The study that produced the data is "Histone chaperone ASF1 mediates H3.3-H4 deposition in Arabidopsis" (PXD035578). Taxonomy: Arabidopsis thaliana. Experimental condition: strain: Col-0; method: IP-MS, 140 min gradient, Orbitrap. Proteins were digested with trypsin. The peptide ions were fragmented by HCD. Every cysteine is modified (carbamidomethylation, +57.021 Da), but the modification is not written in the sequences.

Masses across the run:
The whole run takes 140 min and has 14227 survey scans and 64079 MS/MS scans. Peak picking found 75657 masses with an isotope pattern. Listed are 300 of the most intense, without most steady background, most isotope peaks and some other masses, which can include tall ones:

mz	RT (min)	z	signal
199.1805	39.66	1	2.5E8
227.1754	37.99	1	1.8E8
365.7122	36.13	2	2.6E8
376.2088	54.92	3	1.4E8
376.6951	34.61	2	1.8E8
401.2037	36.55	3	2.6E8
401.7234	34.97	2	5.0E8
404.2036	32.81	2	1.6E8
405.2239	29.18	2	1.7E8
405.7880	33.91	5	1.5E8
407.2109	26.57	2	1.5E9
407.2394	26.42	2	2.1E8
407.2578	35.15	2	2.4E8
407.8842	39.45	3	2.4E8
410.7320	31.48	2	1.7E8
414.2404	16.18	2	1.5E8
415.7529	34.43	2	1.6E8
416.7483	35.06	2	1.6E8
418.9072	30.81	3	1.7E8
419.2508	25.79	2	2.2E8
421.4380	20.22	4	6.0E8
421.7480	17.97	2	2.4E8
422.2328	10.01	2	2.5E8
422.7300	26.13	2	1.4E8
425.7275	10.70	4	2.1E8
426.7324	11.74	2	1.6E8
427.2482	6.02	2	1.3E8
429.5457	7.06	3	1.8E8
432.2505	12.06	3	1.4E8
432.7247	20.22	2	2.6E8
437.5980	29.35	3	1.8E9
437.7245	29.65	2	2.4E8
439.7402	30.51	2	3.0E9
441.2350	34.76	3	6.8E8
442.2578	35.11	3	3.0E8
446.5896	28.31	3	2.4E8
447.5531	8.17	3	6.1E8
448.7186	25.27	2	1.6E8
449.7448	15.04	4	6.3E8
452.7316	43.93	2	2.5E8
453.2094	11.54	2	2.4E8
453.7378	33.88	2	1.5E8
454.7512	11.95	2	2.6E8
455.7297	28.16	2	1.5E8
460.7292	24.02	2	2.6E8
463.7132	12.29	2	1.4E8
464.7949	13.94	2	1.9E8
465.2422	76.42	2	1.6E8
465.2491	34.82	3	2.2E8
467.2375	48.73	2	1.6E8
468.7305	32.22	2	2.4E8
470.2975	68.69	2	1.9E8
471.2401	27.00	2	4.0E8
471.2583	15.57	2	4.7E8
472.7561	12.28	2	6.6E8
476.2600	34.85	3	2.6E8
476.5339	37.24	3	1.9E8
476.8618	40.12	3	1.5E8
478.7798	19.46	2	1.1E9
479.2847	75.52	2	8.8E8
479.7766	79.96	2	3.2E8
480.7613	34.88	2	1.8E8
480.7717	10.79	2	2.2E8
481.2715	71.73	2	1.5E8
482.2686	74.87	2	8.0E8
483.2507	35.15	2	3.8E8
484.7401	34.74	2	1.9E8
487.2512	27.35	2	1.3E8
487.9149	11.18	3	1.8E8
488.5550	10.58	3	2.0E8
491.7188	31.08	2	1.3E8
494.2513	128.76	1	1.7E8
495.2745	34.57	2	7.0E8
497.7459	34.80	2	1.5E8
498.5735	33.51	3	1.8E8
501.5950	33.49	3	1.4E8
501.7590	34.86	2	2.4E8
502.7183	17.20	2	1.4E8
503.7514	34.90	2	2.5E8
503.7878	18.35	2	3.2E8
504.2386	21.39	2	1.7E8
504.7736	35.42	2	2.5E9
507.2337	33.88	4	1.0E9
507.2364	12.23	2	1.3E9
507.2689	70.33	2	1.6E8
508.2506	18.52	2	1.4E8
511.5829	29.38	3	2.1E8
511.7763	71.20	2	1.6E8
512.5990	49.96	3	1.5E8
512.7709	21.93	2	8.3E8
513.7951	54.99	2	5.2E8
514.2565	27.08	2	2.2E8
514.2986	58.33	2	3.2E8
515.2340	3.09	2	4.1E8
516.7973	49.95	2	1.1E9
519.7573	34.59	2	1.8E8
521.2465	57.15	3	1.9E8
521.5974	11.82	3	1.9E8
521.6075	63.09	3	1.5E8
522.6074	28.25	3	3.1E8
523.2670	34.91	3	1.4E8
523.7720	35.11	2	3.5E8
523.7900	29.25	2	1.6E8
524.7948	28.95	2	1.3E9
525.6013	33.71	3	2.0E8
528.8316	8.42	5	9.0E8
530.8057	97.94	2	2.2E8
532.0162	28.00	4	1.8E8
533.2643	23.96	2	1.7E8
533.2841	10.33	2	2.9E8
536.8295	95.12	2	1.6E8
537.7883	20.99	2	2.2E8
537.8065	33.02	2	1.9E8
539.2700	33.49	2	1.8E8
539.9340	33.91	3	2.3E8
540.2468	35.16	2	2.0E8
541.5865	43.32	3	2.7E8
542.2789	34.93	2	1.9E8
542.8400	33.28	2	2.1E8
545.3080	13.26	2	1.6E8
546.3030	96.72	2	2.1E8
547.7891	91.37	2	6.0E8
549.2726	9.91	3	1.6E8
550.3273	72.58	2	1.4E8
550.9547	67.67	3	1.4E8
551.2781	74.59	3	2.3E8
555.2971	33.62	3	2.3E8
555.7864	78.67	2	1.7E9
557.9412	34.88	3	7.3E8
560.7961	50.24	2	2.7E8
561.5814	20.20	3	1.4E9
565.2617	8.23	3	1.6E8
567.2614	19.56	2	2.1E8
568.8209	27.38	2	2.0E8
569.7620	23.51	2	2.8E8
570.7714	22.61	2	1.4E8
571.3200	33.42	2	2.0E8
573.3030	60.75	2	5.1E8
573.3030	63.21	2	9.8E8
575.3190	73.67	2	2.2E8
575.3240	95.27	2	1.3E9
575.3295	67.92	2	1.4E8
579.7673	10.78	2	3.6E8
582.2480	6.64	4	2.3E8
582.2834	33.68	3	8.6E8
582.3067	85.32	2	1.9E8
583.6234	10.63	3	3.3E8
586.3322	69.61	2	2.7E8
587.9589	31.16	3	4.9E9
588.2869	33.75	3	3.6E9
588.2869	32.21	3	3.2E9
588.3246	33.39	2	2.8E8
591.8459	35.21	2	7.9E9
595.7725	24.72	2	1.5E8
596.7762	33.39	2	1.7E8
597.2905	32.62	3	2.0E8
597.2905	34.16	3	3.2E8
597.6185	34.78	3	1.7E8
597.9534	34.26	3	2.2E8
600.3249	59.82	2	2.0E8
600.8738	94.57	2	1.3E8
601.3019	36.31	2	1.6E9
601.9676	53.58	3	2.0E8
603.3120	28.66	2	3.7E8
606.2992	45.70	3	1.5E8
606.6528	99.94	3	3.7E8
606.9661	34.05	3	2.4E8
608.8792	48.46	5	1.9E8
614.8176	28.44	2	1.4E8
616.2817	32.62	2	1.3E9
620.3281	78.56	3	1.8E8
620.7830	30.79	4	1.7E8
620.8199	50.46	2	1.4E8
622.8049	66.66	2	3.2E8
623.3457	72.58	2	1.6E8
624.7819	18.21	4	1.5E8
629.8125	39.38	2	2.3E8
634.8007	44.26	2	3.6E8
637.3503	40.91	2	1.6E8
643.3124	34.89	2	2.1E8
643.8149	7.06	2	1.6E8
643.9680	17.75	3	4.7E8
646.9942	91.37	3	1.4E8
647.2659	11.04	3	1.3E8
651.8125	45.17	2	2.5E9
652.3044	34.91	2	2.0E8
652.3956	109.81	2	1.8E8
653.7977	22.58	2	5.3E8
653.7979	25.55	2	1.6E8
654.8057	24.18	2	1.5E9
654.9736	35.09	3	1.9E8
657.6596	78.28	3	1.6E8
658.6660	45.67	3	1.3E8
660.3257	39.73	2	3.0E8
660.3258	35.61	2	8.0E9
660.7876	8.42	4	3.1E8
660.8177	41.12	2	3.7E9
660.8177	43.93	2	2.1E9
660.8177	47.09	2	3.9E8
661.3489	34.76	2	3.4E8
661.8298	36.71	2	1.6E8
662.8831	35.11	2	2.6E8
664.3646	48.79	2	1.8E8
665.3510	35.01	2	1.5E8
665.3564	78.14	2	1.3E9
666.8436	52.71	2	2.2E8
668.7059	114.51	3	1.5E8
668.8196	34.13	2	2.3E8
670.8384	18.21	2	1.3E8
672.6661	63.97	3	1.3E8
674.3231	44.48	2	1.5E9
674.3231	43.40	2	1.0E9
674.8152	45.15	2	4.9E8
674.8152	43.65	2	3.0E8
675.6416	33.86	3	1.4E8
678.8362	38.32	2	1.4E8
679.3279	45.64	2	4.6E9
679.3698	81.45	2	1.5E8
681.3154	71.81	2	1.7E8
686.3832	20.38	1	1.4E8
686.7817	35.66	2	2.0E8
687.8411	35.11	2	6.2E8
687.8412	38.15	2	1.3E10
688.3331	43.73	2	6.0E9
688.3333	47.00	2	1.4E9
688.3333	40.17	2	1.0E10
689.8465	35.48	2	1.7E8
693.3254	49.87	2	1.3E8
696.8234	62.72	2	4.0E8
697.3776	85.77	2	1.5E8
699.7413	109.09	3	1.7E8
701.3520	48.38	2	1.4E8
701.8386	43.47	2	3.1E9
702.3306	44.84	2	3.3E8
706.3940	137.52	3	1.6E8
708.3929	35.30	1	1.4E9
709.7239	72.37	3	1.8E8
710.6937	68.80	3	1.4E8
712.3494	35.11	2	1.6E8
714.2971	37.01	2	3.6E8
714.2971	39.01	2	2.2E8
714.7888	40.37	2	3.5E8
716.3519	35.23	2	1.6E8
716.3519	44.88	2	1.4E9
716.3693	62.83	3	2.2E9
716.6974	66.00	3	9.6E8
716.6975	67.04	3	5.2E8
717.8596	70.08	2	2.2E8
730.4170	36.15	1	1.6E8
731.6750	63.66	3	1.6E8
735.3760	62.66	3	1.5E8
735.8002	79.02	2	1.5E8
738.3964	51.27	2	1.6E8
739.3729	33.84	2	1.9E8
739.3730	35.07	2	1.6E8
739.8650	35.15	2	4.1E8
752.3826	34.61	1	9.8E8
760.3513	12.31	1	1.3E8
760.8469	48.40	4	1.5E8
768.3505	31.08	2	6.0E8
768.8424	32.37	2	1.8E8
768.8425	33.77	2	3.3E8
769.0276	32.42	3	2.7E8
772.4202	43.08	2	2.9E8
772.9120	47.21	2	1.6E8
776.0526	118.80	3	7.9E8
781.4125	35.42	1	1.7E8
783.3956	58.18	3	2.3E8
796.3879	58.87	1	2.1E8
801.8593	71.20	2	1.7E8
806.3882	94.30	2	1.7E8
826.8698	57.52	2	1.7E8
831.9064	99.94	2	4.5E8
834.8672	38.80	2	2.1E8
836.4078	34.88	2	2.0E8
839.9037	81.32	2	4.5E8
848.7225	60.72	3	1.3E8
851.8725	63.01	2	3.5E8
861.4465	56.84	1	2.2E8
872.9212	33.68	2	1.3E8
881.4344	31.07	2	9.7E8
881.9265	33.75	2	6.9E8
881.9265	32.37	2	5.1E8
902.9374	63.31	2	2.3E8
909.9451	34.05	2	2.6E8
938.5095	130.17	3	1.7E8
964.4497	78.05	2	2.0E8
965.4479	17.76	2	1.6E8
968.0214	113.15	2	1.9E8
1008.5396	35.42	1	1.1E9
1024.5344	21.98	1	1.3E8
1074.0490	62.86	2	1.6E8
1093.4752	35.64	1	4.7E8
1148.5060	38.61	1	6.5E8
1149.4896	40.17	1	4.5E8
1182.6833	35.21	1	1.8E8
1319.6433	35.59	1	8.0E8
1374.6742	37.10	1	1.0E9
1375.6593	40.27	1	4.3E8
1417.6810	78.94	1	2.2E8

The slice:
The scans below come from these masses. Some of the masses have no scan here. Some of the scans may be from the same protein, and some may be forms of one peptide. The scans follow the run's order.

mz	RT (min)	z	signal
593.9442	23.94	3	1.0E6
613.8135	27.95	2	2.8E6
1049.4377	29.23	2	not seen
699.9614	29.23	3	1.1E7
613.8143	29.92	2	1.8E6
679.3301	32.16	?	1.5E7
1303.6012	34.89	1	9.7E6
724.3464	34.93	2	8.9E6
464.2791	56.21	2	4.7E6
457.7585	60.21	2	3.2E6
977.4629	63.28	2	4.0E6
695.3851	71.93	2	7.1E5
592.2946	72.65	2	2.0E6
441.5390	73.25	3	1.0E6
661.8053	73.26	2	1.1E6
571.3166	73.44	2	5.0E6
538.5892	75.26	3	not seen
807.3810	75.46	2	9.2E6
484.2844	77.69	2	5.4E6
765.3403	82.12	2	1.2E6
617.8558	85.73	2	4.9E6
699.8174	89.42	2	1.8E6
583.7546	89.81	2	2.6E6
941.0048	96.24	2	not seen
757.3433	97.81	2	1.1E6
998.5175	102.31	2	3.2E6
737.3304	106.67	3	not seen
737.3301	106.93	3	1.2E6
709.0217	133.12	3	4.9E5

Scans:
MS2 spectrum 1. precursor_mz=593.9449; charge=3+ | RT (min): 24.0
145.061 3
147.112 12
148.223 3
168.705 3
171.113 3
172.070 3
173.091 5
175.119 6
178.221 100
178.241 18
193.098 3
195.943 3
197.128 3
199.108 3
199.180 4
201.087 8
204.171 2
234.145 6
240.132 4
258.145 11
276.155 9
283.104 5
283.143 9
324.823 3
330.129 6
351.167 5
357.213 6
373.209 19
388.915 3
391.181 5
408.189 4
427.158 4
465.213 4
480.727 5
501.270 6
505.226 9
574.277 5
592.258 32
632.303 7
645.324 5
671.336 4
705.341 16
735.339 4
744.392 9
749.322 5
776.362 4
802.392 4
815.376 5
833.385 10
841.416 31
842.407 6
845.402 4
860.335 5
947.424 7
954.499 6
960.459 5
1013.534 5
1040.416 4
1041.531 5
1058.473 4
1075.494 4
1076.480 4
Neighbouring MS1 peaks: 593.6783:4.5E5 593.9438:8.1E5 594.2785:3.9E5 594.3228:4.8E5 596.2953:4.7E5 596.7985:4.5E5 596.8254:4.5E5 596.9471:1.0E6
Explained peaks:
- y1 +K, 147.112
- y2 +E, 276.155
- y3 +D, 391.181
- y4 +N, 505.226
- y5 +S, 592.258
- y6 +L, 705.341
- b3 +KID, 357.213
- b5 +SG, 501.270
- b6 +M, 632.303
- b8 +SG, 776.362
- b9 +G, 833.385
- b10 +N, 947.424
- b11 +Q, 1075.494
- y2-H2O, 258.145
- b7-H2O^2+, 351.167
- b9-H2O, 815.376
- b9-H2O^2+, 408.189
- b10-H2O^2+, 465.213
Proposed peptides:
  KIDSGMSGGNQLSNDEK: 0.99
From: DNA topoisomerase 1 alpha (TOP1A, P30181)

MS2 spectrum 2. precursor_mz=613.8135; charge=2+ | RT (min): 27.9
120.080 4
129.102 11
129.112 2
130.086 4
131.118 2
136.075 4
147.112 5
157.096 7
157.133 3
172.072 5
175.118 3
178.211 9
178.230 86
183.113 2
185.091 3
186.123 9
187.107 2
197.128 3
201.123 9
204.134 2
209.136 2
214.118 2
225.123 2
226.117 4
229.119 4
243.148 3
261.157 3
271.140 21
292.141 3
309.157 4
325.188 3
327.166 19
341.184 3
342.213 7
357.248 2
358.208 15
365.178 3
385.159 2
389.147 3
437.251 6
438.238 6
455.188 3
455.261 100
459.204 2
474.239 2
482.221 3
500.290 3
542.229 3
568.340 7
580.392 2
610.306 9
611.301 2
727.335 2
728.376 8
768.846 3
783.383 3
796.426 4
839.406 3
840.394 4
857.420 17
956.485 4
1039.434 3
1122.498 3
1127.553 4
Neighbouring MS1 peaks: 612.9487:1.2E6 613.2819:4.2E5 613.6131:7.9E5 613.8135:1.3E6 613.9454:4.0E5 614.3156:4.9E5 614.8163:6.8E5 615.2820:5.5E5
Explained peaks:
- y1 +K, 147.112
- y2 +N, 261.157
- y3 +P, 358.208
- y4 +P, 455.261
- y5 +I, 568.340
- y6 +C, 728.376
- y7 +E, 857.420
- y8 +V, 956.485
- y10 +GN, 1127.553
- b2 +VG, 157.096
- b3 +N, 271.140
- y1-NH3, 130.086
- y3-NH3, 341.184
- y4-H2O, 437.251
- y4-NH3, 438.238
- y7-H2O, 839.406
- y7-NH3, 840.394
- b5-NH3, 482.221
- a2, 129.102
- a3, 243.148
- GN internal, 172.072
- NV-CO internal, 186.123
- VE-CO internal, 201.123
- NV internal, 214.118
- VE internal, 229.119
- PPN internal, 309.157
- VEC internal, 389.147
Proposed peptides:
  VGNVECIPPNK: 0.99
From: DNA topoisomerase 1 alpha (TOP1A, P30181) (or a close relative)

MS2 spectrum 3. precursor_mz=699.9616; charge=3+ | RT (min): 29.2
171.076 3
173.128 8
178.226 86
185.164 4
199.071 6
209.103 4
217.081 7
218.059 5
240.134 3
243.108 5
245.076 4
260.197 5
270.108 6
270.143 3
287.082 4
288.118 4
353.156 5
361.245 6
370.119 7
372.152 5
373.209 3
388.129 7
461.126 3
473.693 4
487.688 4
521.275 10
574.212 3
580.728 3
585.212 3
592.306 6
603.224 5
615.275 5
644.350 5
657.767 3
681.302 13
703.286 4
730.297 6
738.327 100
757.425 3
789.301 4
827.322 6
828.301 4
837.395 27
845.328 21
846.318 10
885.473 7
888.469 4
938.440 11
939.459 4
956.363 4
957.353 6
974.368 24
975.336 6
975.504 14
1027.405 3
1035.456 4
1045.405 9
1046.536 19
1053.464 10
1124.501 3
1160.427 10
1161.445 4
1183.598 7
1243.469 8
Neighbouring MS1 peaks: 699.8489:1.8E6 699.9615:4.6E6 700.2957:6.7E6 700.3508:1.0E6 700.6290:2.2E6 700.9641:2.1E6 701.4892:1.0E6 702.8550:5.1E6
Explained peaks:
- y2 +LK, 260.197
- y3 +T, 361.245
- y4 +C, 521.275
- y5 +C, 681.302
- y6 +G, 738.327
- y7 +V, 837.395
- y8 +T, 938.440
- y9 +D, 1053.464
- y10 +A, 1124.501
- b3 +AGN, 243.108
- b4 +E, 372.152
- b6 +KD, 615.275
- b7 +D, 730.297
- b8 +D, 845.328
- b9 +E, 974.368
- b9^2+, 487.688
- b10 +A, 1045.405
- b11 +D, 1160.427
- b11^2+, 580.728
- b15^2+, 789.301
- y9-H2O, 1035.456
- b8-H2O, 827.322
- b8-NH3, 828.301
- b9-H2O, 956.363
- b9-NH3, 957.353
- b10-H2O, 1027.405
- b12-H2O, 1243.469
- DT-H2O internal, 199.071
- DT internal, 217.081
- GC internal, 218.059
- DE internal, 245.076
- ADT-H2O internal, 270.108
- ADT internal, 288.118
Proposed peptides:
  AGNEKDDDEADTVGCCTLK: 0.99
From: DNA topoisomerase 1 alpha (TOP1A, P30181) (or a close relative)

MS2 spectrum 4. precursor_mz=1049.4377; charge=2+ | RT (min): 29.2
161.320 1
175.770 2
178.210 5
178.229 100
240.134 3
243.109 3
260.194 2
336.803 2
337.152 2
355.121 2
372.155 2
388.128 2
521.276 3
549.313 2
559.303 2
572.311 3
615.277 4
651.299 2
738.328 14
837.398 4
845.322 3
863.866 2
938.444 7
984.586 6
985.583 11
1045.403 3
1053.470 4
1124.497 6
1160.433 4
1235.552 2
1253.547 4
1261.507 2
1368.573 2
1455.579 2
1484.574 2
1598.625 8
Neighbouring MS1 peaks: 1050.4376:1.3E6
The same neutral mass as scan 3, in a different charge state and at about the same time. Recurring here: scan 3's b11, y2, y4, y6, y7, y8, y9 and y10.
Explained peaks:
- y2 +LK, 260.194
- y4 +CT, 521.276
- y6 +GC, 738.328
- y7 +V, 837.398
- y8 +T, 938.444
- y9 +D, 1053.470
- y10 +A, 1124.497
- y11 +E, 1253.547
- y12 +D, 1368.573
- y14 +DD, 1598.625
- y15^2+ +K, 863.866
- b3 +AGN, 243.109
- b4 +E, 372.155
- b6 +KD, 615.277
- b8 +DD, 845.322
- b10 +EA, 1045.403
- b11 +D, 1160.433
- y11-H2O, 1235.552
- b4-NH3, 355.121
Proposed peptides:
  AGNEKDDDEADTVGCCTLK: 0.99
From: DNA topoisomerase 1 alpha (TOP1A, P30181) (or a close relative)

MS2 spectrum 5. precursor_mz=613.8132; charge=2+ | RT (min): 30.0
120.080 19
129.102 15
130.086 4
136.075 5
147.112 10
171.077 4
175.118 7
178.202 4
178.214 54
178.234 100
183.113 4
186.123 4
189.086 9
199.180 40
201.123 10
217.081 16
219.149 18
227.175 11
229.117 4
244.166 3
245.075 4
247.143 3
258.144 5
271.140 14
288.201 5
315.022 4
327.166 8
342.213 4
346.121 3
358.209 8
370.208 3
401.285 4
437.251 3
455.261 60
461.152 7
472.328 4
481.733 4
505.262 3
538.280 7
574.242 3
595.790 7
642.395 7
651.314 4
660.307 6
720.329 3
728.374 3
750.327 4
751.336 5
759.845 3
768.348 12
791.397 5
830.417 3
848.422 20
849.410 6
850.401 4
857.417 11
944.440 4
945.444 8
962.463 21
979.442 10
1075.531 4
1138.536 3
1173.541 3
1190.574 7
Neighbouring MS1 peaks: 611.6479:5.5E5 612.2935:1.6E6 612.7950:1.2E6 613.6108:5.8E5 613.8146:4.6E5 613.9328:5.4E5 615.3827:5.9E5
The same precursor as scan 2, but 2 min later. Recurring here: scan 2's b3, y1, y3, y4, y6 and y7.
Explained peaks:
- y1 +K, 147.112
- y3 +PN, 358.209
- y4 +P, 455.261
- y6 +CI, 728.374
- y7 +E, 857.417
- b3 +VGN, 271.140
- b4 +V, 370.208
- y1-NH3, 130.086
- y4-H2O, 437.251
- a2, 129.102
- a4, 342.213
Proposed peptides:
  VGNVECIPPNK: 0.99
From: DNA topoisomerase 1 alpha (TOP1A, P30181) (or a close relative)

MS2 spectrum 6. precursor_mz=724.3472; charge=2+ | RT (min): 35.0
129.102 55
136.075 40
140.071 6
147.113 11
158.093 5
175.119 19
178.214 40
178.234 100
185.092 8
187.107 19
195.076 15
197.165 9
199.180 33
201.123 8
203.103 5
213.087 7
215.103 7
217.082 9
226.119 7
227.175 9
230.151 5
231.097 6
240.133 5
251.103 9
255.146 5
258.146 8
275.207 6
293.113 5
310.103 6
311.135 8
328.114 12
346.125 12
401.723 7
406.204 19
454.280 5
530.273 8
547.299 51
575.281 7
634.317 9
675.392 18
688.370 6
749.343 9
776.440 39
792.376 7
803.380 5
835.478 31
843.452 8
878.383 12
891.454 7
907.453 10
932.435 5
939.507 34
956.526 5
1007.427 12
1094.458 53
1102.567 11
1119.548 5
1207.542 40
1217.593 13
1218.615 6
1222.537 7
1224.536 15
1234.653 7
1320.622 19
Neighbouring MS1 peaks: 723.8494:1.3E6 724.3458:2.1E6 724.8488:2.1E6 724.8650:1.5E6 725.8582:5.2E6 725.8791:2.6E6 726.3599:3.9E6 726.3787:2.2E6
Explained peaks:
- y1 +R, 175.119
- y4 +PQF, 547.299
- y5 +K, 675.392
- y6 +T, 776.440
- y7 +Y, 939.507
- y8 +Y, 1102.567
- y9 +D, 1217.593
- b2 +ET, 231.097
- b3 +D, 346.125
- y1-NH3, 158.093
- y4-NH3, 530.273
- b2-H2O, 213.087
- b3-H2O, 328.114
- a2, 203.103
- Y immonium, 136.075
Proposed peptides:
  ETDYYTKPQFR: 0.99
From: DNA topoisomerase 1 alpha (TOP1A, P30181)

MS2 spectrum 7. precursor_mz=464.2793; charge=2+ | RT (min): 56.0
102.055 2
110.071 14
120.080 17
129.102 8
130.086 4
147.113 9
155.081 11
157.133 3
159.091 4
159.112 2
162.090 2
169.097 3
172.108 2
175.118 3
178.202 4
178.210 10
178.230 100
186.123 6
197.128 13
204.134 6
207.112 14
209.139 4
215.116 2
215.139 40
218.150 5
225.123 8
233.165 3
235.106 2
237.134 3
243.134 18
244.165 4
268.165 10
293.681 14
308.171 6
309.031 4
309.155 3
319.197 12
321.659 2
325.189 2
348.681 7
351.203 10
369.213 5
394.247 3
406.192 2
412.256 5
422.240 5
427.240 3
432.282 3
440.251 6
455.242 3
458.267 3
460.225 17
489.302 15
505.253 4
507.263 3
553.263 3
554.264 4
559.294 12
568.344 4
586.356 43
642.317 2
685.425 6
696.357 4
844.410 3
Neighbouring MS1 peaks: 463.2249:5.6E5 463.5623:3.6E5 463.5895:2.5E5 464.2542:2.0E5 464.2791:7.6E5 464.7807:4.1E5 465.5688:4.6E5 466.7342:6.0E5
Explained peaks:
- y1 +K, 147.113
- y2 +A, 218.150
- y3 +T, 319.197
- y4 +L, 432.282
- y5 +G, 489.302
- y6 +P, 586.356
- y6^2+, 293.681
- y7 +V, 685.425
- b2 +EL, 243.134
- y1-H2O, 129.102
- y1-NH3, 130.086
- y6-H2O, 568.344
- b2-H2O, 225.123
- a1, 102.055
- a2, 215.139
- PGL internal, 268.165
- PGLT internal, 369.213
- PGLTA internal, 440.251
Proposed peptides:
  ELVPGLTAK: 0.99
From: DNA topoisomerase 1 alpha (TOP1A, P30181)

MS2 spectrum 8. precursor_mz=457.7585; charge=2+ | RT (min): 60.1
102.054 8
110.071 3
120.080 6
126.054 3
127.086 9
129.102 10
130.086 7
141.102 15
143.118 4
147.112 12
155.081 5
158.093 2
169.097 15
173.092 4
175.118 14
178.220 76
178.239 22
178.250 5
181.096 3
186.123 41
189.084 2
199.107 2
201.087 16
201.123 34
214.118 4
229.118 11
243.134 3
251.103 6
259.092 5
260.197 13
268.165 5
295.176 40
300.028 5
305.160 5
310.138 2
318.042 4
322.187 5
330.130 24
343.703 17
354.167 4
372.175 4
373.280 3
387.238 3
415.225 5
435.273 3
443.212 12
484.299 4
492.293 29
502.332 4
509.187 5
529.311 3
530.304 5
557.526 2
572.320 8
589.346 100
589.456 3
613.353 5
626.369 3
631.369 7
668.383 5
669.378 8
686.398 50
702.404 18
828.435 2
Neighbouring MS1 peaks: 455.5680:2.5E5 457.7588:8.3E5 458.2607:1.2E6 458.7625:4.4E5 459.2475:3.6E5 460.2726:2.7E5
Explained peaks:
- y1 +R, 175.118
- y2 +F, 322.187
- y3 +L, 435.273
- y4 +G, 492.293
- y5 +P, 589.346
- y5^2+, 295.176
- y6 +P, 686.398
- y6^2+, 343.703
- b2 +VE, 229.118
- y1-NH3, 158.093
- y2-NH3, 305.160
- y5-NH3, 572.320
- y6-NH3, 669.378
- a2, 201.123
- PG-CO internal, 127.086
- PG internal, 155.081
- PGL internal, 268.165
- E immonium, 102.054
- F immonium, 120.080
Proposed peptides:
  VEPPGLFR: 0.99
From: DNA topoisomerase 1 alpha (TOP1A, P30181) (or a close relative)

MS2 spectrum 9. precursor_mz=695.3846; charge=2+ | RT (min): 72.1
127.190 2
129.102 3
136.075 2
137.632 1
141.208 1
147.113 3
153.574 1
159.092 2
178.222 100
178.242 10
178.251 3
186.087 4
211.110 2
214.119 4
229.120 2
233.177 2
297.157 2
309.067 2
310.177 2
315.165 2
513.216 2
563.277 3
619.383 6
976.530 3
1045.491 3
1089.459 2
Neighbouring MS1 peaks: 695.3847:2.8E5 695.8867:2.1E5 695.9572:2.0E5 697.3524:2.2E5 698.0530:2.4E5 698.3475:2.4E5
Explained peaks:
- y1 +K, 147.113
- y2 +Y, 310.177
- y5 +PLV, 619.383
- y8 +EVE, 976.530
- b2 +VN, 214.119
- b3 +T, 315.165
- y1-H2O, 129.102
- b3-H2O, 297.157
- Y immonium, 136.075
Proposed peptides:
  VNTVEVEPLVYK: 0.90
From: DNA topoisomerase 1 alpha (TOP1A, P30181) (or a close relative)

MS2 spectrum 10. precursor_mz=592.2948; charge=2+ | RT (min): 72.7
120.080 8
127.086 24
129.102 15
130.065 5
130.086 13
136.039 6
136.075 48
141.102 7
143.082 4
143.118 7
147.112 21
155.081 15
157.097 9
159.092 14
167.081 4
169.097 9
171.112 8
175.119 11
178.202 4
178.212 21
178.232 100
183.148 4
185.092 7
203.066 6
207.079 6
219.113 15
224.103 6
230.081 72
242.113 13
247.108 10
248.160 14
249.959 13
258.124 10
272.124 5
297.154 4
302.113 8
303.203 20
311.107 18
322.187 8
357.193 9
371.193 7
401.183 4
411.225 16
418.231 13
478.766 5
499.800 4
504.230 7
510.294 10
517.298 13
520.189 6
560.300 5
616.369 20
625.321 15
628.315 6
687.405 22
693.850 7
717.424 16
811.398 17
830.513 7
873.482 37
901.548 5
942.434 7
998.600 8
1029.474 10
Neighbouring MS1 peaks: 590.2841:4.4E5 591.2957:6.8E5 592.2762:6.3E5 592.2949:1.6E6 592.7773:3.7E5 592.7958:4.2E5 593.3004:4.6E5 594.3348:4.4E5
Explained peaks:
- y1 +K, 147.112
- y3 +GV, 303.203
- y4 +D, 418.231
- y5 +V, 517.298
- y6 +V, 616.369
- y7 +A, 687.405
- y8 +W, 873.482
- b2 +YM(ox), 311.107
- y1-H2O, 129.102
- y1-NH3, 130.086
- b2-CH4SO, 247.108
- VDG internal, 272.124
- WAV internal, 357.193
- VVDG internal, 371.193
- M(ox)WAV internal, 504.230
- Y immonium, 136.075
- W immonium, 159.092
Proposed peptides:
  YM(ox)WAVVDGVK: 0.99
From: DNA topoisomerase 1 alpha (TOP1A, P30181)
Likely also present: GPSMWDVYTK, charge 2, m/z 592.28; its peaks: b2 155.081, b3 242.113, y2 248.160, y3 411.225, y4 510.294, y5 625.321, y6 811.398, y7 942.434, y8 1029.474

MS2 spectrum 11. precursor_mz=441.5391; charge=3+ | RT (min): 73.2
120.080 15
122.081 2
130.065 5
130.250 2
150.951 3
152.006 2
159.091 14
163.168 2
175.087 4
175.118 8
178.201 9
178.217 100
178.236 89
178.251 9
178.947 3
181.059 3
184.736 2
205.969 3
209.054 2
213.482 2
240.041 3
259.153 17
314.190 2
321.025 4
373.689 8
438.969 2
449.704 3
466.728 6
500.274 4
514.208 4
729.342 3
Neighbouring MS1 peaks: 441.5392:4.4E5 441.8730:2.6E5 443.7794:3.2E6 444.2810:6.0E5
Explained peaks:
- y1 +R, 175.118
- y3^2+ +WR, 259.153
- y5^2+ +ND, 373.689
- y6^2+ +W, 466.728
- y2-NH3, 314.190
- y3-NH3, 500.274
- y5-NH3, 729.342
- F immonium, 120.080
- W immonium, 159.091
Proposed peptides:
  ENFWNDWRR: 0.90
From: DNA topoisomerase 1 alpha (TOP1A, P30181)

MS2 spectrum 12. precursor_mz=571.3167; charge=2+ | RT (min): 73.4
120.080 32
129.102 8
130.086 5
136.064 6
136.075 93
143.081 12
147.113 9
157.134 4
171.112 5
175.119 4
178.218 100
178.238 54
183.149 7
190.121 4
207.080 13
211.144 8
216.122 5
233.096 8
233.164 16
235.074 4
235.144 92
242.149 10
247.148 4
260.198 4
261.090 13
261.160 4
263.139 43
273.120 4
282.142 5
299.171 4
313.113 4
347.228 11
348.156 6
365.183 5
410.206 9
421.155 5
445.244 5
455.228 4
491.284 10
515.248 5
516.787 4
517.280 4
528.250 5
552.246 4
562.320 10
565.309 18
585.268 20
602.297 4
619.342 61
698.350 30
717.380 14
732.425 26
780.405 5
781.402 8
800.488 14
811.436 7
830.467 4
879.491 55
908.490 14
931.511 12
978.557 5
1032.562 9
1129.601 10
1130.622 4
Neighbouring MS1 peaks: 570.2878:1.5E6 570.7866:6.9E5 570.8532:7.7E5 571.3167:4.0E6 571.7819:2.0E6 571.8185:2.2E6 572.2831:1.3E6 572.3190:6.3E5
Explained peaks:
- y1 +K, 147.113
- y2 +L, 260.198
- y3 +S, 347.228
- y5 +GS, 491.284
- y6 +A, 562.320
- y7 +G, 619.342
- y8 +L, 732.425
- y9 +F, 879.491
- y10 +V, 978.557
- b2 +YV, 263.139
- b3 +F, 410.206
- y1-H2O, 129.102
- y1-NH3, 130.086
- a2, 235.144
- LG internal, 171.112
- FL-CO internal, 233.164
- LGA internal, 242.149
- FL internal, 261.160
- GAGS internal, 273.120
- LGAG internal, 299.171
- F immonium, 120.080
- Y immonium, 136.075
Proposed peptides:
  YVFLGAGSSLK: 0.99
From: DNA topoisomerase 1 alpha (TOP1A, P30181)

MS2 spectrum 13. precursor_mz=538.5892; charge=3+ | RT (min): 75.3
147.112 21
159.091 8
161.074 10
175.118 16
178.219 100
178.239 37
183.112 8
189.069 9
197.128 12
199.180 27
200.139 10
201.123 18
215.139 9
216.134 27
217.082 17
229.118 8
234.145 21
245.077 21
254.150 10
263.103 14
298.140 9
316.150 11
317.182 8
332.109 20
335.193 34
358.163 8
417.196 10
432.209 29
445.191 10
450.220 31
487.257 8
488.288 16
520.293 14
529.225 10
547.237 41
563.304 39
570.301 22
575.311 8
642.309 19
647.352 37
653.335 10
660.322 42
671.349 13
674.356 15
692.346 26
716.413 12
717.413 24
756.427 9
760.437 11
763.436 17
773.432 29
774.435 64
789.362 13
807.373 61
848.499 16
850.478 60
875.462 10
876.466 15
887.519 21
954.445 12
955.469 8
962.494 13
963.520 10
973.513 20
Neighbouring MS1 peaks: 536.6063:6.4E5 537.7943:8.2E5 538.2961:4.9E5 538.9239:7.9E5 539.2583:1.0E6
Explained peaks:
- y1 +K, 147.112
- y2 +S, 234.145
- y3 +T, 335.193
- y4 +D, 450.220
- y5 +L, 563.304
- y6 +E, 692.346
- y8 +FD, 954.445
- b2 +SK, 216.134
- b3 +T, 317.182
- b4 +D, 432.209
- b5 +D, 547.237
- b6 +L, 660.322
- y7-H2O, 789.362
- b5-H2O, 529.225
- b6-H2O, 642.309
- TDD internal, 332.109
- DEL internal, 358.163
- LDTS internal, 417.196
- TDDL internal, 445.191
Proposed peptides:
  SKTDDLFDELDTSK: 0.99
From: DNA topoisomerase 1 alpha (TOP1A, P30181) (or a close relative)

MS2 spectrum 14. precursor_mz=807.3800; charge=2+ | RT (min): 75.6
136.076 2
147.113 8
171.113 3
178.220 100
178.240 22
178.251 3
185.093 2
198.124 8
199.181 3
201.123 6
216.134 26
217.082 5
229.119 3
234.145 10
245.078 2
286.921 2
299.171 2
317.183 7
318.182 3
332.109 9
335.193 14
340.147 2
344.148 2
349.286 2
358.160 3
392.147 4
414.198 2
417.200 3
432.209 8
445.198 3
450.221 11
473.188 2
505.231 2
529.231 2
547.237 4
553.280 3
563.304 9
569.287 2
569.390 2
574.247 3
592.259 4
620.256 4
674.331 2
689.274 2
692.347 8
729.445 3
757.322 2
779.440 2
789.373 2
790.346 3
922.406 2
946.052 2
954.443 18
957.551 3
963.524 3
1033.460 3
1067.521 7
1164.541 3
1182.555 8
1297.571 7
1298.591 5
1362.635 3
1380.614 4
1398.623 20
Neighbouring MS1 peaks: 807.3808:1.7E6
The same neutral mass as scan 13, at another charge and at about the same time. The peaks in common include scan 13's b5, y1, y2, y3, y4, y5, y6 and y8.
Explained peaks:
- y1 +K, 147.113
- y2 +S, 234.145
- y3 +T, 335.193
- y4 +D, 450.221
- y5 +L, 563.304
- y6 +E, 692.347
- y8 +FD, 954.443
- y9 +L, 1067.521
- y10 +D, 1182.555
- y11 +D, 1297.571
- y12 +T, 1398.623
- b2 +SK, 216.134
- b3 +T, 317.183
- b4 +D, 432.209
- b5 +D, 547.237
- b8 +LFD, 922.406
- b10 +EL, 1164.541
- b12 +DT, 1380.614
- y6-H2O, 674.331
- y7-NH3, 790.346
- b2-H2O, 198.124
- b3-H2O, 299.171
- b4-H2O, 414.198
- b5-H2O, 529.231
- b7-H2O, 789.373
- b9-H2O, 1033.460
- DL-CO internal, 201.123
- TD internal, 217.082
- DL internal, 229.119
- DE internal, 245.078
- TDD internal, 332.109
- DEL-H2O internal, 340.147
- DDL internal, 344.148
- DEL internal, 358.160
- FDE internal, 392.147
- LDTS internal, 417.200
- DELD internal, 473.188
- LFDE internal, 505.231
Proposed peptides:
  SKTDDLFDELDTSK: 0.99
From: DNA topoisomerase 1 alpha (TOP1A, P30181) (or a close relative)

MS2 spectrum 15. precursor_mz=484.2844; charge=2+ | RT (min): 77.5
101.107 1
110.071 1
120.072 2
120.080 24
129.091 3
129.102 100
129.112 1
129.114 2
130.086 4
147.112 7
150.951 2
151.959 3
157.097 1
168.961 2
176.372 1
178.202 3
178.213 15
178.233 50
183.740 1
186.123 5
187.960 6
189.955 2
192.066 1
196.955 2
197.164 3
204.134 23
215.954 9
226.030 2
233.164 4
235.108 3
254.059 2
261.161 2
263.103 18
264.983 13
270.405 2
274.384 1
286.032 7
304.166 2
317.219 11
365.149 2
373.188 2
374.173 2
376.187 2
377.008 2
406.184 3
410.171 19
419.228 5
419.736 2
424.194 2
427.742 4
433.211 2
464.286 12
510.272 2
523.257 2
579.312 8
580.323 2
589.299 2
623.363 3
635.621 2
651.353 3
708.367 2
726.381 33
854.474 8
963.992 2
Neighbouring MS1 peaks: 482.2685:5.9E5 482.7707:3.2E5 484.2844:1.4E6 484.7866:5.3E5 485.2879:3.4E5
Explained peaks:
- y1 +K, 147.112
- y2 +G, 204.134
- y3 +L, 317.219
- y4 +F, 464.286
- y5 +D, 579.312
- y6 +F, 726.381
- y7 +K, 854.474
- y7^2+, 427.742
- b5, 651.353
- y1-H2O, 129.102
- y1-NH3, 130.086
- y2-H2O, 186.123
- y6-H2O, 708.367
- y7-NH3^2+, 419.228
- DFL internal, 376.187
- FDF internal, 410.171
- DFLG internal, 433.211
- FDFL internal, 523.257
- K immonium, 101.107
- F immonium, 120.080
Proposed peptides:
  IKFDFLGK: 0.50
  LKFDFLGK: 0.50
From: DNA topoisomerase 1 alpha (TOP1A, P30181) (or a close relative)

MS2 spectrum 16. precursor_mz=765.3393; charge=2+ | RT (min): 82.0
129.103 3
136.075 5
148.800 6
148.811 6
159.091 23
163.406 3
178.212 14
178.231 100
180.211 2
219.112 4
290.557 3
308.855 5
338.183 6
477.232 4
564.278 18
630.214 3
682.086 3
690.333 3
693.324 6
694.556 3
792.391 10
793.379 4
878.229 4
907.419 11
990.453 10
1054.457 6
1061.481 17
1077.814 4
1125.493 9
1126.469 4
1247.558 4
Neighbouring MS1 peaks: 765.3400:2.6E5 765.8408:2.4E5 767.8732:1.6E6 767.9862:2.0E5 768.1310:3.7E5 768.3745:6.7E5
Explained peaks:
- y2 +YR, 338.183
- y4 +PE, 564.278
- y5 +E, 693.324
- y6 +V, 792.391
- y7 +D, 907.419
- y8 +M(ox), 1054.457
- y9 +A, 1125.493
- b2 +FA, 219.112
- y8-CH4SO, 990.453
- Y immonium, 136.075
- W immonium, 159.091
Proposed peptides:
  FAWAM(ox)DVEPEYR: 0.99
From: DNA topoisomerase 1 alpha (TOP1A, P30181)

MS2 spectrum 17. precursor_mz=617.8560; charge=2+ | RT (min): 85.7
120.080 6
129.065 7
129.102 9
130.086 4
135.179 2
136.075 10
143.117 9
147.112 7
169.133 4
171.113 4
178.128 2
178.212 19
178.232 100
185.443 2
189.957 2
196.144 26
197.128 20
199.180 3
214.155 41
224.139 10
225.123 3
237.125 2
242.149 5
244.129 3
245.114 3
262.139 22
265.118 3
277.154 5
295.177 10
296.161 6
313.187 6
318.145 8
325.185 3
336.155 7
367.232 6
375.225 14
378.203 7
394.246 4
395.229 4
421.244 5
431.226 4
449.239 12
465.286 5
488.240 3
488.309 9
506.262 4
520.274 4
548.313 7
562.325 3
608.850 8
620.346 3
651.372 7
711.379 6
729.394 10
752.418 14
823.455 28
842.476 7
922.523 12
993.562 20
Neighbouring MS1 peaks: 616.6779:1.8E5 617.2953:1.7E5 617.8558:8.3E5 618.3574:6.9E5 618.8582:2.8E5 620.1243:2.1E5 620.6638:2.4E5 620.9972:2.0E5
Explained peaks:
- y1 +K, 147.112
- y2 +D, 262.139
- y3 +I, 375.225
- y4 +L, 488.309
- y5 +Y, 651.372
- y6 +T, 752.418
- y7 +A, 823.455
- y8 +V, 922.523
- y9 +A, 993.562
- b2 +QI, 242.149
- b3 +A, 313.187
- y1-H2O, 129.102
- y1-NH3, 130.086
- y2-H2O, 244.129
- y2-NH3, 245.114
- b2-H2O, 224.139
- b2-NH3, 225.123
- b3-H2O, 295.177
- b3-NH3, 296.161
- b4-H2O, 394.246
- b4-NH3, 395.229
- b5-H2O, 465.286
- b7-H2O, 729.394
- b8-H2O, 842.476
- a2, 214.155
- parent-H2O^2+, 608.850
- AV-CO internal, 143.117
- AV internal, 171.113
- TY-CO internal, 237.125
- TY internal, 265.118
- YL internal, 277.154
- ATY-H2O internal, 318.145
- ATY internal, 336.155
- TYL internal, 378.203
- ATYL internal, 449.239
- Y immonium, 136.075
Proposed peptides:
  QIAVATYLIDK: 0.99
From: DNA topoisomerase 1 alpha (TOP1A, P30181) (or a close relative)

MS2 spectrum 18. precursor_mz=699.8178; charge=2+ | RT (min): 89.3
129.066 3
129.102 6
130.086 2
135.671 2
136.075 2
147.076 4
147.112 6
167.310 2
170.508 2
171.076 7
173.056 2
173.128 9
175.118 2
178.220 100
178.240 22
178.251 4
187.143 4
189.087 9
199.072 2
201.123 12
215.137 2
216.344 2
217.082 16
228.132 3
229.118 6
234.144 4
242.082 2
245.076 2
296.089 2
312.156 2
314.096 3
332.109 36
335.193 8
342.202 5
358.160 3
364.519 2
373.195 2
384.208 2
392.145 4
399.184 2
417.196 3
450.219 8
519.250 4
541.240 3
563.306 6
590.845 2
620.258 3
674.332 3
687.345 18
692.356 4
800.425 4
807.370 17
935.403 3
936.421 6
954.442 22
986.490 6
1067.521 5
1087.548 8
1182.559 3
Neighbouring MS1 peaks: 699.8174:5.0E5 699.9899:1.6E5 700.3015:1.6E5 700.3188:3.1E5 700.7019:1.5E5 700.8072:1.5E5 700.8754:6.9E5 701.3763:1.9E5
Relative to scan 14, the neutral mass is about 215.12 Da lighter. The peaks in common include that scan's y2, y3, y4, y5, y6, y8, y9 and y10. Moved by the same mass: scan 14's b4 to 217.082 (b2 here), b5 to 332.109 (b3 here).
Explained peaks:
- y1 +K, 147.112
- y2 +S, 234.144
- y3 +T, 335.193
- y4 +D, 450.219
- y5 +L, 563.306
- y6 +E, 692.356
- y7 +D, 807.370
- y8 +F, 954.442
- y9 +L, 1067.521
- y10 +D, 1182.559
- b2 +TD, 217.082
- b3 +D, 332.109
- y1-H2O, 129.102
- y1-NH3, 130.086
- y6-H2O, 674.332
- y8-H2O, 936.421
- b2-H2O, 199.072
- b3-H2O, 314.096
- a2, 189.087
- DEL internal, 358.160
- FDE internal, 392.145
- LDTS internal, 417.196
Proposed peptides:
  TDDLFDELDTSK: 0.99
From: DNA topoisomerase 1 alpha (TOP1A, P30181) (or a close relative)

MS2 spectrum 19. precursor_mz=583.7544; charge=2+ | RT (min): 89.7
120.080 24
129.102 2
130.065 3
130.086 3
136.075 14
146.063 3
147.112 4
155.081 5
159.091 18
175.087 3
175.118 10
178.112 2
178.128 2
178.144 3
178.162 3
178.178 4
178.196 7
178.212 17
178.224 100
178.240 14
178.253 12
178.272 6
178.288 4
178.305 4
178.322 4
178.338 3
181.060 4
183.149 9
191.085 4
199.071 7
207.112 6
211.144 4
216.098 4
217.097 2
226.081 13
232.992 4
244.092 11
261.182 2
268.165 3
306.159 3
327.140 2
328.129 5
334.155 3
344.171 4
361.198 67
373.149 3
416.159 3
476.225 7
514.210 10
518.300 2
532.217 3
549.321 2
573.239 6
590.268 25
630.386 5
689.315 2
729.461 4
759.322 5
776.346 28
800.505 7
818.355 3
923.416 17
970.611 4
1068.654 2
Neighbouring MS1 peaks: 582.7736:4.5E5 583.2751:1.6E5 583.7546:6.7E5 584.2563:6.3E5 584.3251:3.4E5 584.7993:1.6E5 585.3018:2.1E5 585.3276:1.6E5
Explained peaks:
- y1 +R, 175.118
- y2 +W, 361.198
- y3 +D, 476.225
- y4 +N, 590.268
- y5 +W, 776.346
- y6 +F, 923.416
- b2 +EN, 244.092
- y2-NH3, 344.171
- y4-NH3, 573.239
- y5-NH3, 759.322
- b2-H2O, 226.081
- b3-H2O, 373.149
- a2, 216.098
- FW-CO internal, 306.159
- FW internal, 334.155
- WND internal, 416.159
- F immonium, 120.080
- W immonium, 159.091
Proposed peptides:
  ENFWNDWR: 0.99
From: DNA topoisomerase 1 alpha (TOP1A, P30181) (or a close relative)

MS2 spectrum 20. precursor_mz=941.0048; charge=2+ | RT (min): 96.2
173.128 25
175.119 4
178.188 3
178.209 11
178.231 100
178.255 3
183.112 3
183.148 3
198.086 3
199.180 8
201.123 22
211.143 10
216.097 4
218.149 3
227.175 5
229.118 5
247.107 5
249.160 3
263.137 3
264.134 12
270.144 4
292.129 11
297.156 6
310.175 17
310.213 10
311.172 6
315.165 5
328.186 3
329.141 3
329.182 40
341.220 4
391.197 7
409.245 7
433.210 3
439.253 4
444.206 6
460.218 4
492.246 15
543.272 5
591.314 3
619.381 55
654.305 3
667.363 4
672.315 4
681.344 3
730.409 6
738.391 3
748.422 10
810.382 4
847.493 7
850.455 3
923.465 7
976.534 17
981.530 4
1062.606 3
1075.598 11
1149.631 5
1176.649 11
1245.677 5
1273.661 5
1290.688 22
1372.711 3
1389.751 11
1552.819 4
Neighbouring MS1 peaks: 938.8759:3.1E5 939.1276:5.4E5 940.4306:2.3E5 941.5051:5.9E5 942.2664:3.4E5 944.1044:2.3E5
Compared with scan 9, this peptide measures about 491.24 Da heavier. The peaks in common include scan 9's y2, y5 and y8.
Explained peaks:
- y2 +YK, 310.175
- y3 +V, 409.245
- y5 +PL, 619.381
- y6 +E, 748.422
- y7 +V, 847.493
- y8 +E, 976.534
- y9 +V, 1075.598
- y10 +T, 1176.649
- y11 +N, 1290.688
- y12 +V, 1389.751
- y13 +Y, 1552.819
- b2 +SI, 201.123
- b3 +Q, 329.182
- b4 +Y, 492.246
- b5 +V, 591.314
- y6-H2O, 730.409
- y11-NH3, 1273.661
- b2-H2O, 183.112
- b3-H2O, 311.172
- a2, 173.128
- PL-CO internal, 183.148
- NT-H2O internal, 198.086
- PL internal, 211.143
- NT internal, 216.097
- VE internal, 229.118
- YV internal, 263.137
- QY-CO internal, 264.134
- QY internal, 292.129
- VNT-H2O internal, 297.156
- PLV internal, 310.213
- VNT internal, 315.165
- VEV internal, 328.186
- QYV internal, 391.197
- VEPL internal, 439.253
- NTVE internal, 444.206
Proposed peptides:
  SIQYVNTVEVEPLVYK: 0.99
From: DNA topoisomerase 1 alpha (TOP1A, P30181) (or a close relative)

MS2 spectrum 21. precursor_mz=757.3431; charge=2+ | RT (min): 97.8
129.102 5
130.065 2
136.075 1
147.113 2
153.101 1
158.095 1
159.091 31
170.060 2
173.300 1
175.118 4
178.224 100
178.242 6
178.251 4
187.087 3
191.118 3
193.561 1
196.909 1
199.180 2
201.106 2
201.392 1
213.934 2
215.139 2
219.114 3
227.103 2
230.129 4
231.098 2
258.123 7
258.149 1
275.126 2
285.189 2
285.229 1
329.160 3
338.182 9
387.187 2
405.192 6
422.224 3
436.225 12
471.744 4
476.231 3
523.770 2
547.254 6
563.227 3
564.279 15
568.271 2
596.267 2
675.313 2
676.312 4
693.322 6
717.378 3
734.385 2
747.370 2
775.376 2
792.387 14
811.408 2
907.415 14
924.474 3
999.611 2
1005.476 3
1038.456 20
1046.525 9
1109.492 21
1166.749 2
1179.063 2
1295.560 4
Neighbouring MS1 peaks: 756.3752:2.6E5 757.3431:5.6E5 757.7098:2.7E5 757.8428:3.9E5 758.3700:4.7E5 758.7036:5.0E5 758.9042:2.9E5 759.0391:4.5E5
Relative to scan 16, the neutral mass is about 15.99 Da lighter. The peaks in common include that scan's b2, y2, y4, y5, y6 and y7. Moved by the same mass: that scan's y8 to 1038.456, y9 to 1109.492.
Explained peaks:
- y1 +R, 175.118
- y2 +Y, 338.182
- y4 +PE, 564.279
- y5 +E, 693.322
- y6 +V, 792.387
- y7 +D, 907.415
- y8 +M, 1038.456
- y9 +A, 1109.492
- y10 +W, 1295.560
- b2 +FA, 219.114
- b3 +W, 405.192
- b4 +A, 476.231
- y1-NH3, 158.095
- y4-NH3, 547.254
- y5-H2O, 675.313
- b2-H2O, 201.106
- b3-H2O, 387.187
- a2, 191.118
- EP internal, 227.103
- AW-CO internal, 230.129
- AW internal, 258.123
- AWA internal, 329.160
- Y immonium, 136.075
- W immonium, 159.091
Proposed peptides:
  FAWAMDVEPEYR: 0.99
From: DNA topoisomerase 1 alpha (TOP1A, P30181)

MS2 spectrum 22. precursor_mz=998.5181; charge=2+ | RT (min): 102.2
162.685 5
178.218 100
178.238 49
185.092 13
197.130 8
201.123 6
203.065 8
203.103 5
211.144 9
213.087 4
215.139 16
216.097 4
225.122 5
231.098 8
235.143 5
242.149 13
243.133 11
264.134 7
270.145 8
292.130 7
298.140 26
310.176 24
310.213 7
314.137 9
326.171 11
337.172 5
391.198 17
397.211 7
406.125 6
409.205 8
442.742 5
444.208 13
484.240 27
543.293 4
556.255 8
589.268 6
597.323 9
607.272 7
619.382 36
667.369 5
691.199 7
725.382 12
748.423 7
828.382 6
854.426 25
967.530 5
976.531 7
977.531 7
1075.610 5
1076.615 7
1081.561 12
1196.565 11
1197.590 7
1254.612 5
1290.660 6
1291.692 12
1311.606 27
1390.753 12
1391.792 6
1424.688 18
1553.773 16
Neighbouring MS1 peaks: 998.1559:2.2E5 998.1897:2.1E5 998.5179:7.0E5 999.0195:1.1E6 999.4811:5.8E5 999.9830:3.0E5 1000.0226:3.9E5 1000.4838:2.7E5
Compared with scan 20, this peptide measures about 115.03 Da heavier. Recurring here: scan 20's y2, y5, y6, y8 and y9. Shifted by that mass: scan 20's b3 to 444.208 (b4 here), b4 to 607.272 (b5 here).
Explained peaks:
- y2 +YK, 310.176
- y5 +PLV, 619.382
- y6 +E, 748.423
- y8 +EV, 976.531
- y9 +V, 1075.610
- b2 +DS, 203.065
- b4 +IQ, 444.208
- b5 +Y, 607.272
- b3-H2O, 298.140
- b5-H2O, 589.268
- y8 M+1, 977.531
- y9 M+1, 1076.615
Proposed peptides:
  DSIQYVNTVEVEPLVYK: 0.99
From: DNA topoisomerase 1 alpha (TOP1A, P30181) (or a close relative)

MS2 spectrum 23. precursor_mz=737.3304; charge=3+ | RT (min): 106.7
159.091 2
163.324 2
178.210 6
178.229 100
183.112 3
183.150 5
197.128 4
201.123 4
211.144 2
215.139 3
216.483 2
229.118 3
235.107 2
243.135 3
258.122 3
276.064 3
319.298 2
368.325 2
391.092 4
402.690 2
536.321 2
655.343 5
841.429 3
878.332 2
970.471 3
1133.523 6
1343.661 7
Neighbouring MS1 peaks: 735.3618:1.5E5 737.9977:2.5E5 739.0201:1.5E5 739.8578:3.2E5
Explained peaks:
- y5, 655.343
- y6 +W, 841.429
- y7 +E, 970.471
- y8 +Y, 1133.523
- y10 +PI, 1343.661
- b2 +LD, 229.118
- a2, 201.123
- W immonium, 159.091
Proposed peptides:
  LDDCDFTPIYEWHLEEK: 0.90
From: DNA topoisomerase 1 alpha (TOP1A, P30181)

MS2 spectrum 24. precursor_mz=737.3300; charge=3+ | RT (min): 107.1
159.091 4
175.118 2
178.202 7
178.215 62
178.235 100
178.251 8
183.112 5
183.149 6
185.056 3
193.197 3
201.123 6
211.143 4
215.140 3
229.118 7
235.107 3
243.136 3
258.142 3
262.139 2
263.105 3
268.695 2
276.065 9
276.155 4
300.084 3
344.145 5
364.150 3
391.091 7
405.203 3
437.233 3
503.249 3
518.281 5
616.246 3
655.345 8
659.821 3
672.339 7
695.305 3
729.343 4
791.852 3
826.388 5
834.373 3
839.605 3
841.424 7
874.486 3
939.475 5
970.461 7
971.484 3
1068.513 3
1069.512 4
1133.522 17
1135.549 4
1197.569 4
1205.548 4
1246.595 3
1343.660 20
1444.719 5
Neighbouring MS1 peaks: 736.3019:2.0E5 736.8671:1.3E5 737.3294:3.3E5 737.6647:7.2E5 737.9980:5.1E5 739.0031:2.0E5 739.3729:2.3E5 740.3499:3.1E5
Same precursor as scan 23 and at about the same time. Shared peaks include that scan's b2, y5, y6, y7, y8 and y10.
Explained peaks:
- y2 +EK, 276.155
- y3 +E, 405.203
- y4 +L, 518.281
- y5 +H, 655.345
- y6 +W, 841.424
- y7 +E, 970.461
- y8 +Y, 1133.522
- y9 +I, 1246.595
- y10 +P, 1343.660
- y10^2+, 672.339
- y11 +T, 1444.719
- b2 +LD, 229.118
- b3 +D, 344.145
- y2-H2O, 258.142
- a2, 201.123
- DFT internal, 364.150
- DDC internal, 391.091
- PIYE internal, 503.249
- PIYEWH internal, 826.388
- W immonium, 159.091
Proposed peptides:
  LDDCDFTPIYEWHLEEK: 0.99
From: DNA topoisomerase 1 alpha (TOP1A, P30181)

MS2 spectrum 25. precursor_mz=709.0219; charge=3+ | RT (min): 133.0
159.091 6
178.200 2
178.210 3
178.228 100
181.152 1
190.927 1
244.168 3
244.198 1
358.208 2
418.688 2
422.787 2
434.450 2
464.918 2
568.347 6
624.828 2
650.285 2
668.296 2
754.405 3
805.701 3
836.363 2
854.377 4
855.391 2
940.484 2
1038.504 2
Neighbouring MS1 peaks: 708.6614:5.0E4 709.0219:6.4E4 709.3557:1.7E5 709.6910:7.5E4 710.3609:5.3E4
Explained peaks:
- y2 +PK, 244.168
- y3 +N, 358.208
- y5 +PI, 568.347
- y7 +AD, 754.405
- y8 +W, 940.484
- b6, 668.296
- b7 +W, 854.377
- b9 +LA, 1038.504
- b6-H2O, 650.285
- b7-H2O, 836.363
- b7-H2O^2+, 418.688
- W immonium, 159.091
Proposed peptides:
  HDNTVTWLAFWADPINPK: 0.90
From: DNA topoisomerase 1 alpha (TOP1A, P30181)

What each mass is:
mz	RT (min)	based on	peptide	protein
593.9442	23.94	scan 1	KIDSGMSGGNQLSNDEK	TOP1A
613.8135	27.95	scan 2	VGNVECIPPNK	TOP1A (or a close relative)
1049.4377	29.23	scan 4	AGNEKDDDEADTVGCCTLK	TOP1A (or a close relative)
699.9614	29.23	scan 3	AGNEKDDDEADTVGCCTLK	TOP1A (or a close relative)
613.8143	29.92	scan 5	VGNVECIPPNK	TOP1A (or a close relative)
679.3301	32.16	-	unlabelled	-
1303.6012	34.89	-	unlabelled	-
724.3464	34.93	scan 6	ETDYYTKPQFR	TOP1A
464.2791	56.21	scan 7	ELVPGLTAK	TOP1A
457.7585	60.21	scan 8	VEPPGLFR	TOP1A (or a close relative)
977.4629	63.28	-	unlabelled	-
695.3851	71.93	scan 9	VNTVEVEPLVYK	TOP1A (or a close relative)
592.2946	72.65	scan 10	YM(ox)WAVVDGVK	TOP1A
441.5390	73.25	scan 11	ENFWNDWRR	TOP1A
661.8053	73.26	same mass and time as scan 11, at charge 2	ENFWNDWRR	TOP1A
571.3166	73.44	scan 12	YVFLGAGSSLK	TOP1A
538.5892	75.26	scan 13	SKTDDLFDELDTSK	TOP1A (or a close relative)
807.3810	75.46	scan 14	SKTDDLFDELDTSK	TOP1A (or a close relative)
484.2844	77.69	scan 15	IKFDFLGK (I or L uncertain)	TOP1A (or a close relative)
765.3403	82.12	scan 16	FAWAM(ox)DVEPEYR	TOP1A
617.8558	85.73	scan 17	QIAVATYLIDK	TOP1A (or a close relative)
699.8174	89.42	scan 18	TDDLFDELDTSK	TOP1A (or a close relative)
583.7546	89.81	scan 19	ENFWNDWR	TOP1A (or a close relative)
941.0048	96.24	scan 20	SIQYVNTVEVEPLVYK	TOP1A (or a close relative)
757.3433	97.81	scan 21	FAWAMDVEPEYR	TOP1A
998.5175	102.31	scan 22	DSIQYVNTVEVEPLVYK	TOP1A (or a close relative)
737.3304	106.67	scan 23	LDDCDFTPIYEWHLEEK	TOP1A
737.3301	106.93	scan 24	LDDCDFTPIYEWHLEEK	TOP1A
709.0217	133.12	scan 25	HDNTVTWLAFWADPINPK	TOP1A

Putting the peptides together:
- Scans 1, 2, 3, 4, 5, 6, 7, 8, 9, 10, 11, 12, 13, 14, 15, 16, 17, 18, 19, 20, 21, 22, 23, 24 and 25: 20 peptides of DNA topoisomerase 1 alpha (TOP1A, P30181). These scans cover residues 183-199, 417-436, 447-463, 488-497, 505-512, 557-574, 578-588, 626-636, 641-695, 705-718, 725-733 and 901-912 of its 916 residues. 11 of the peptides could also come from a close relative.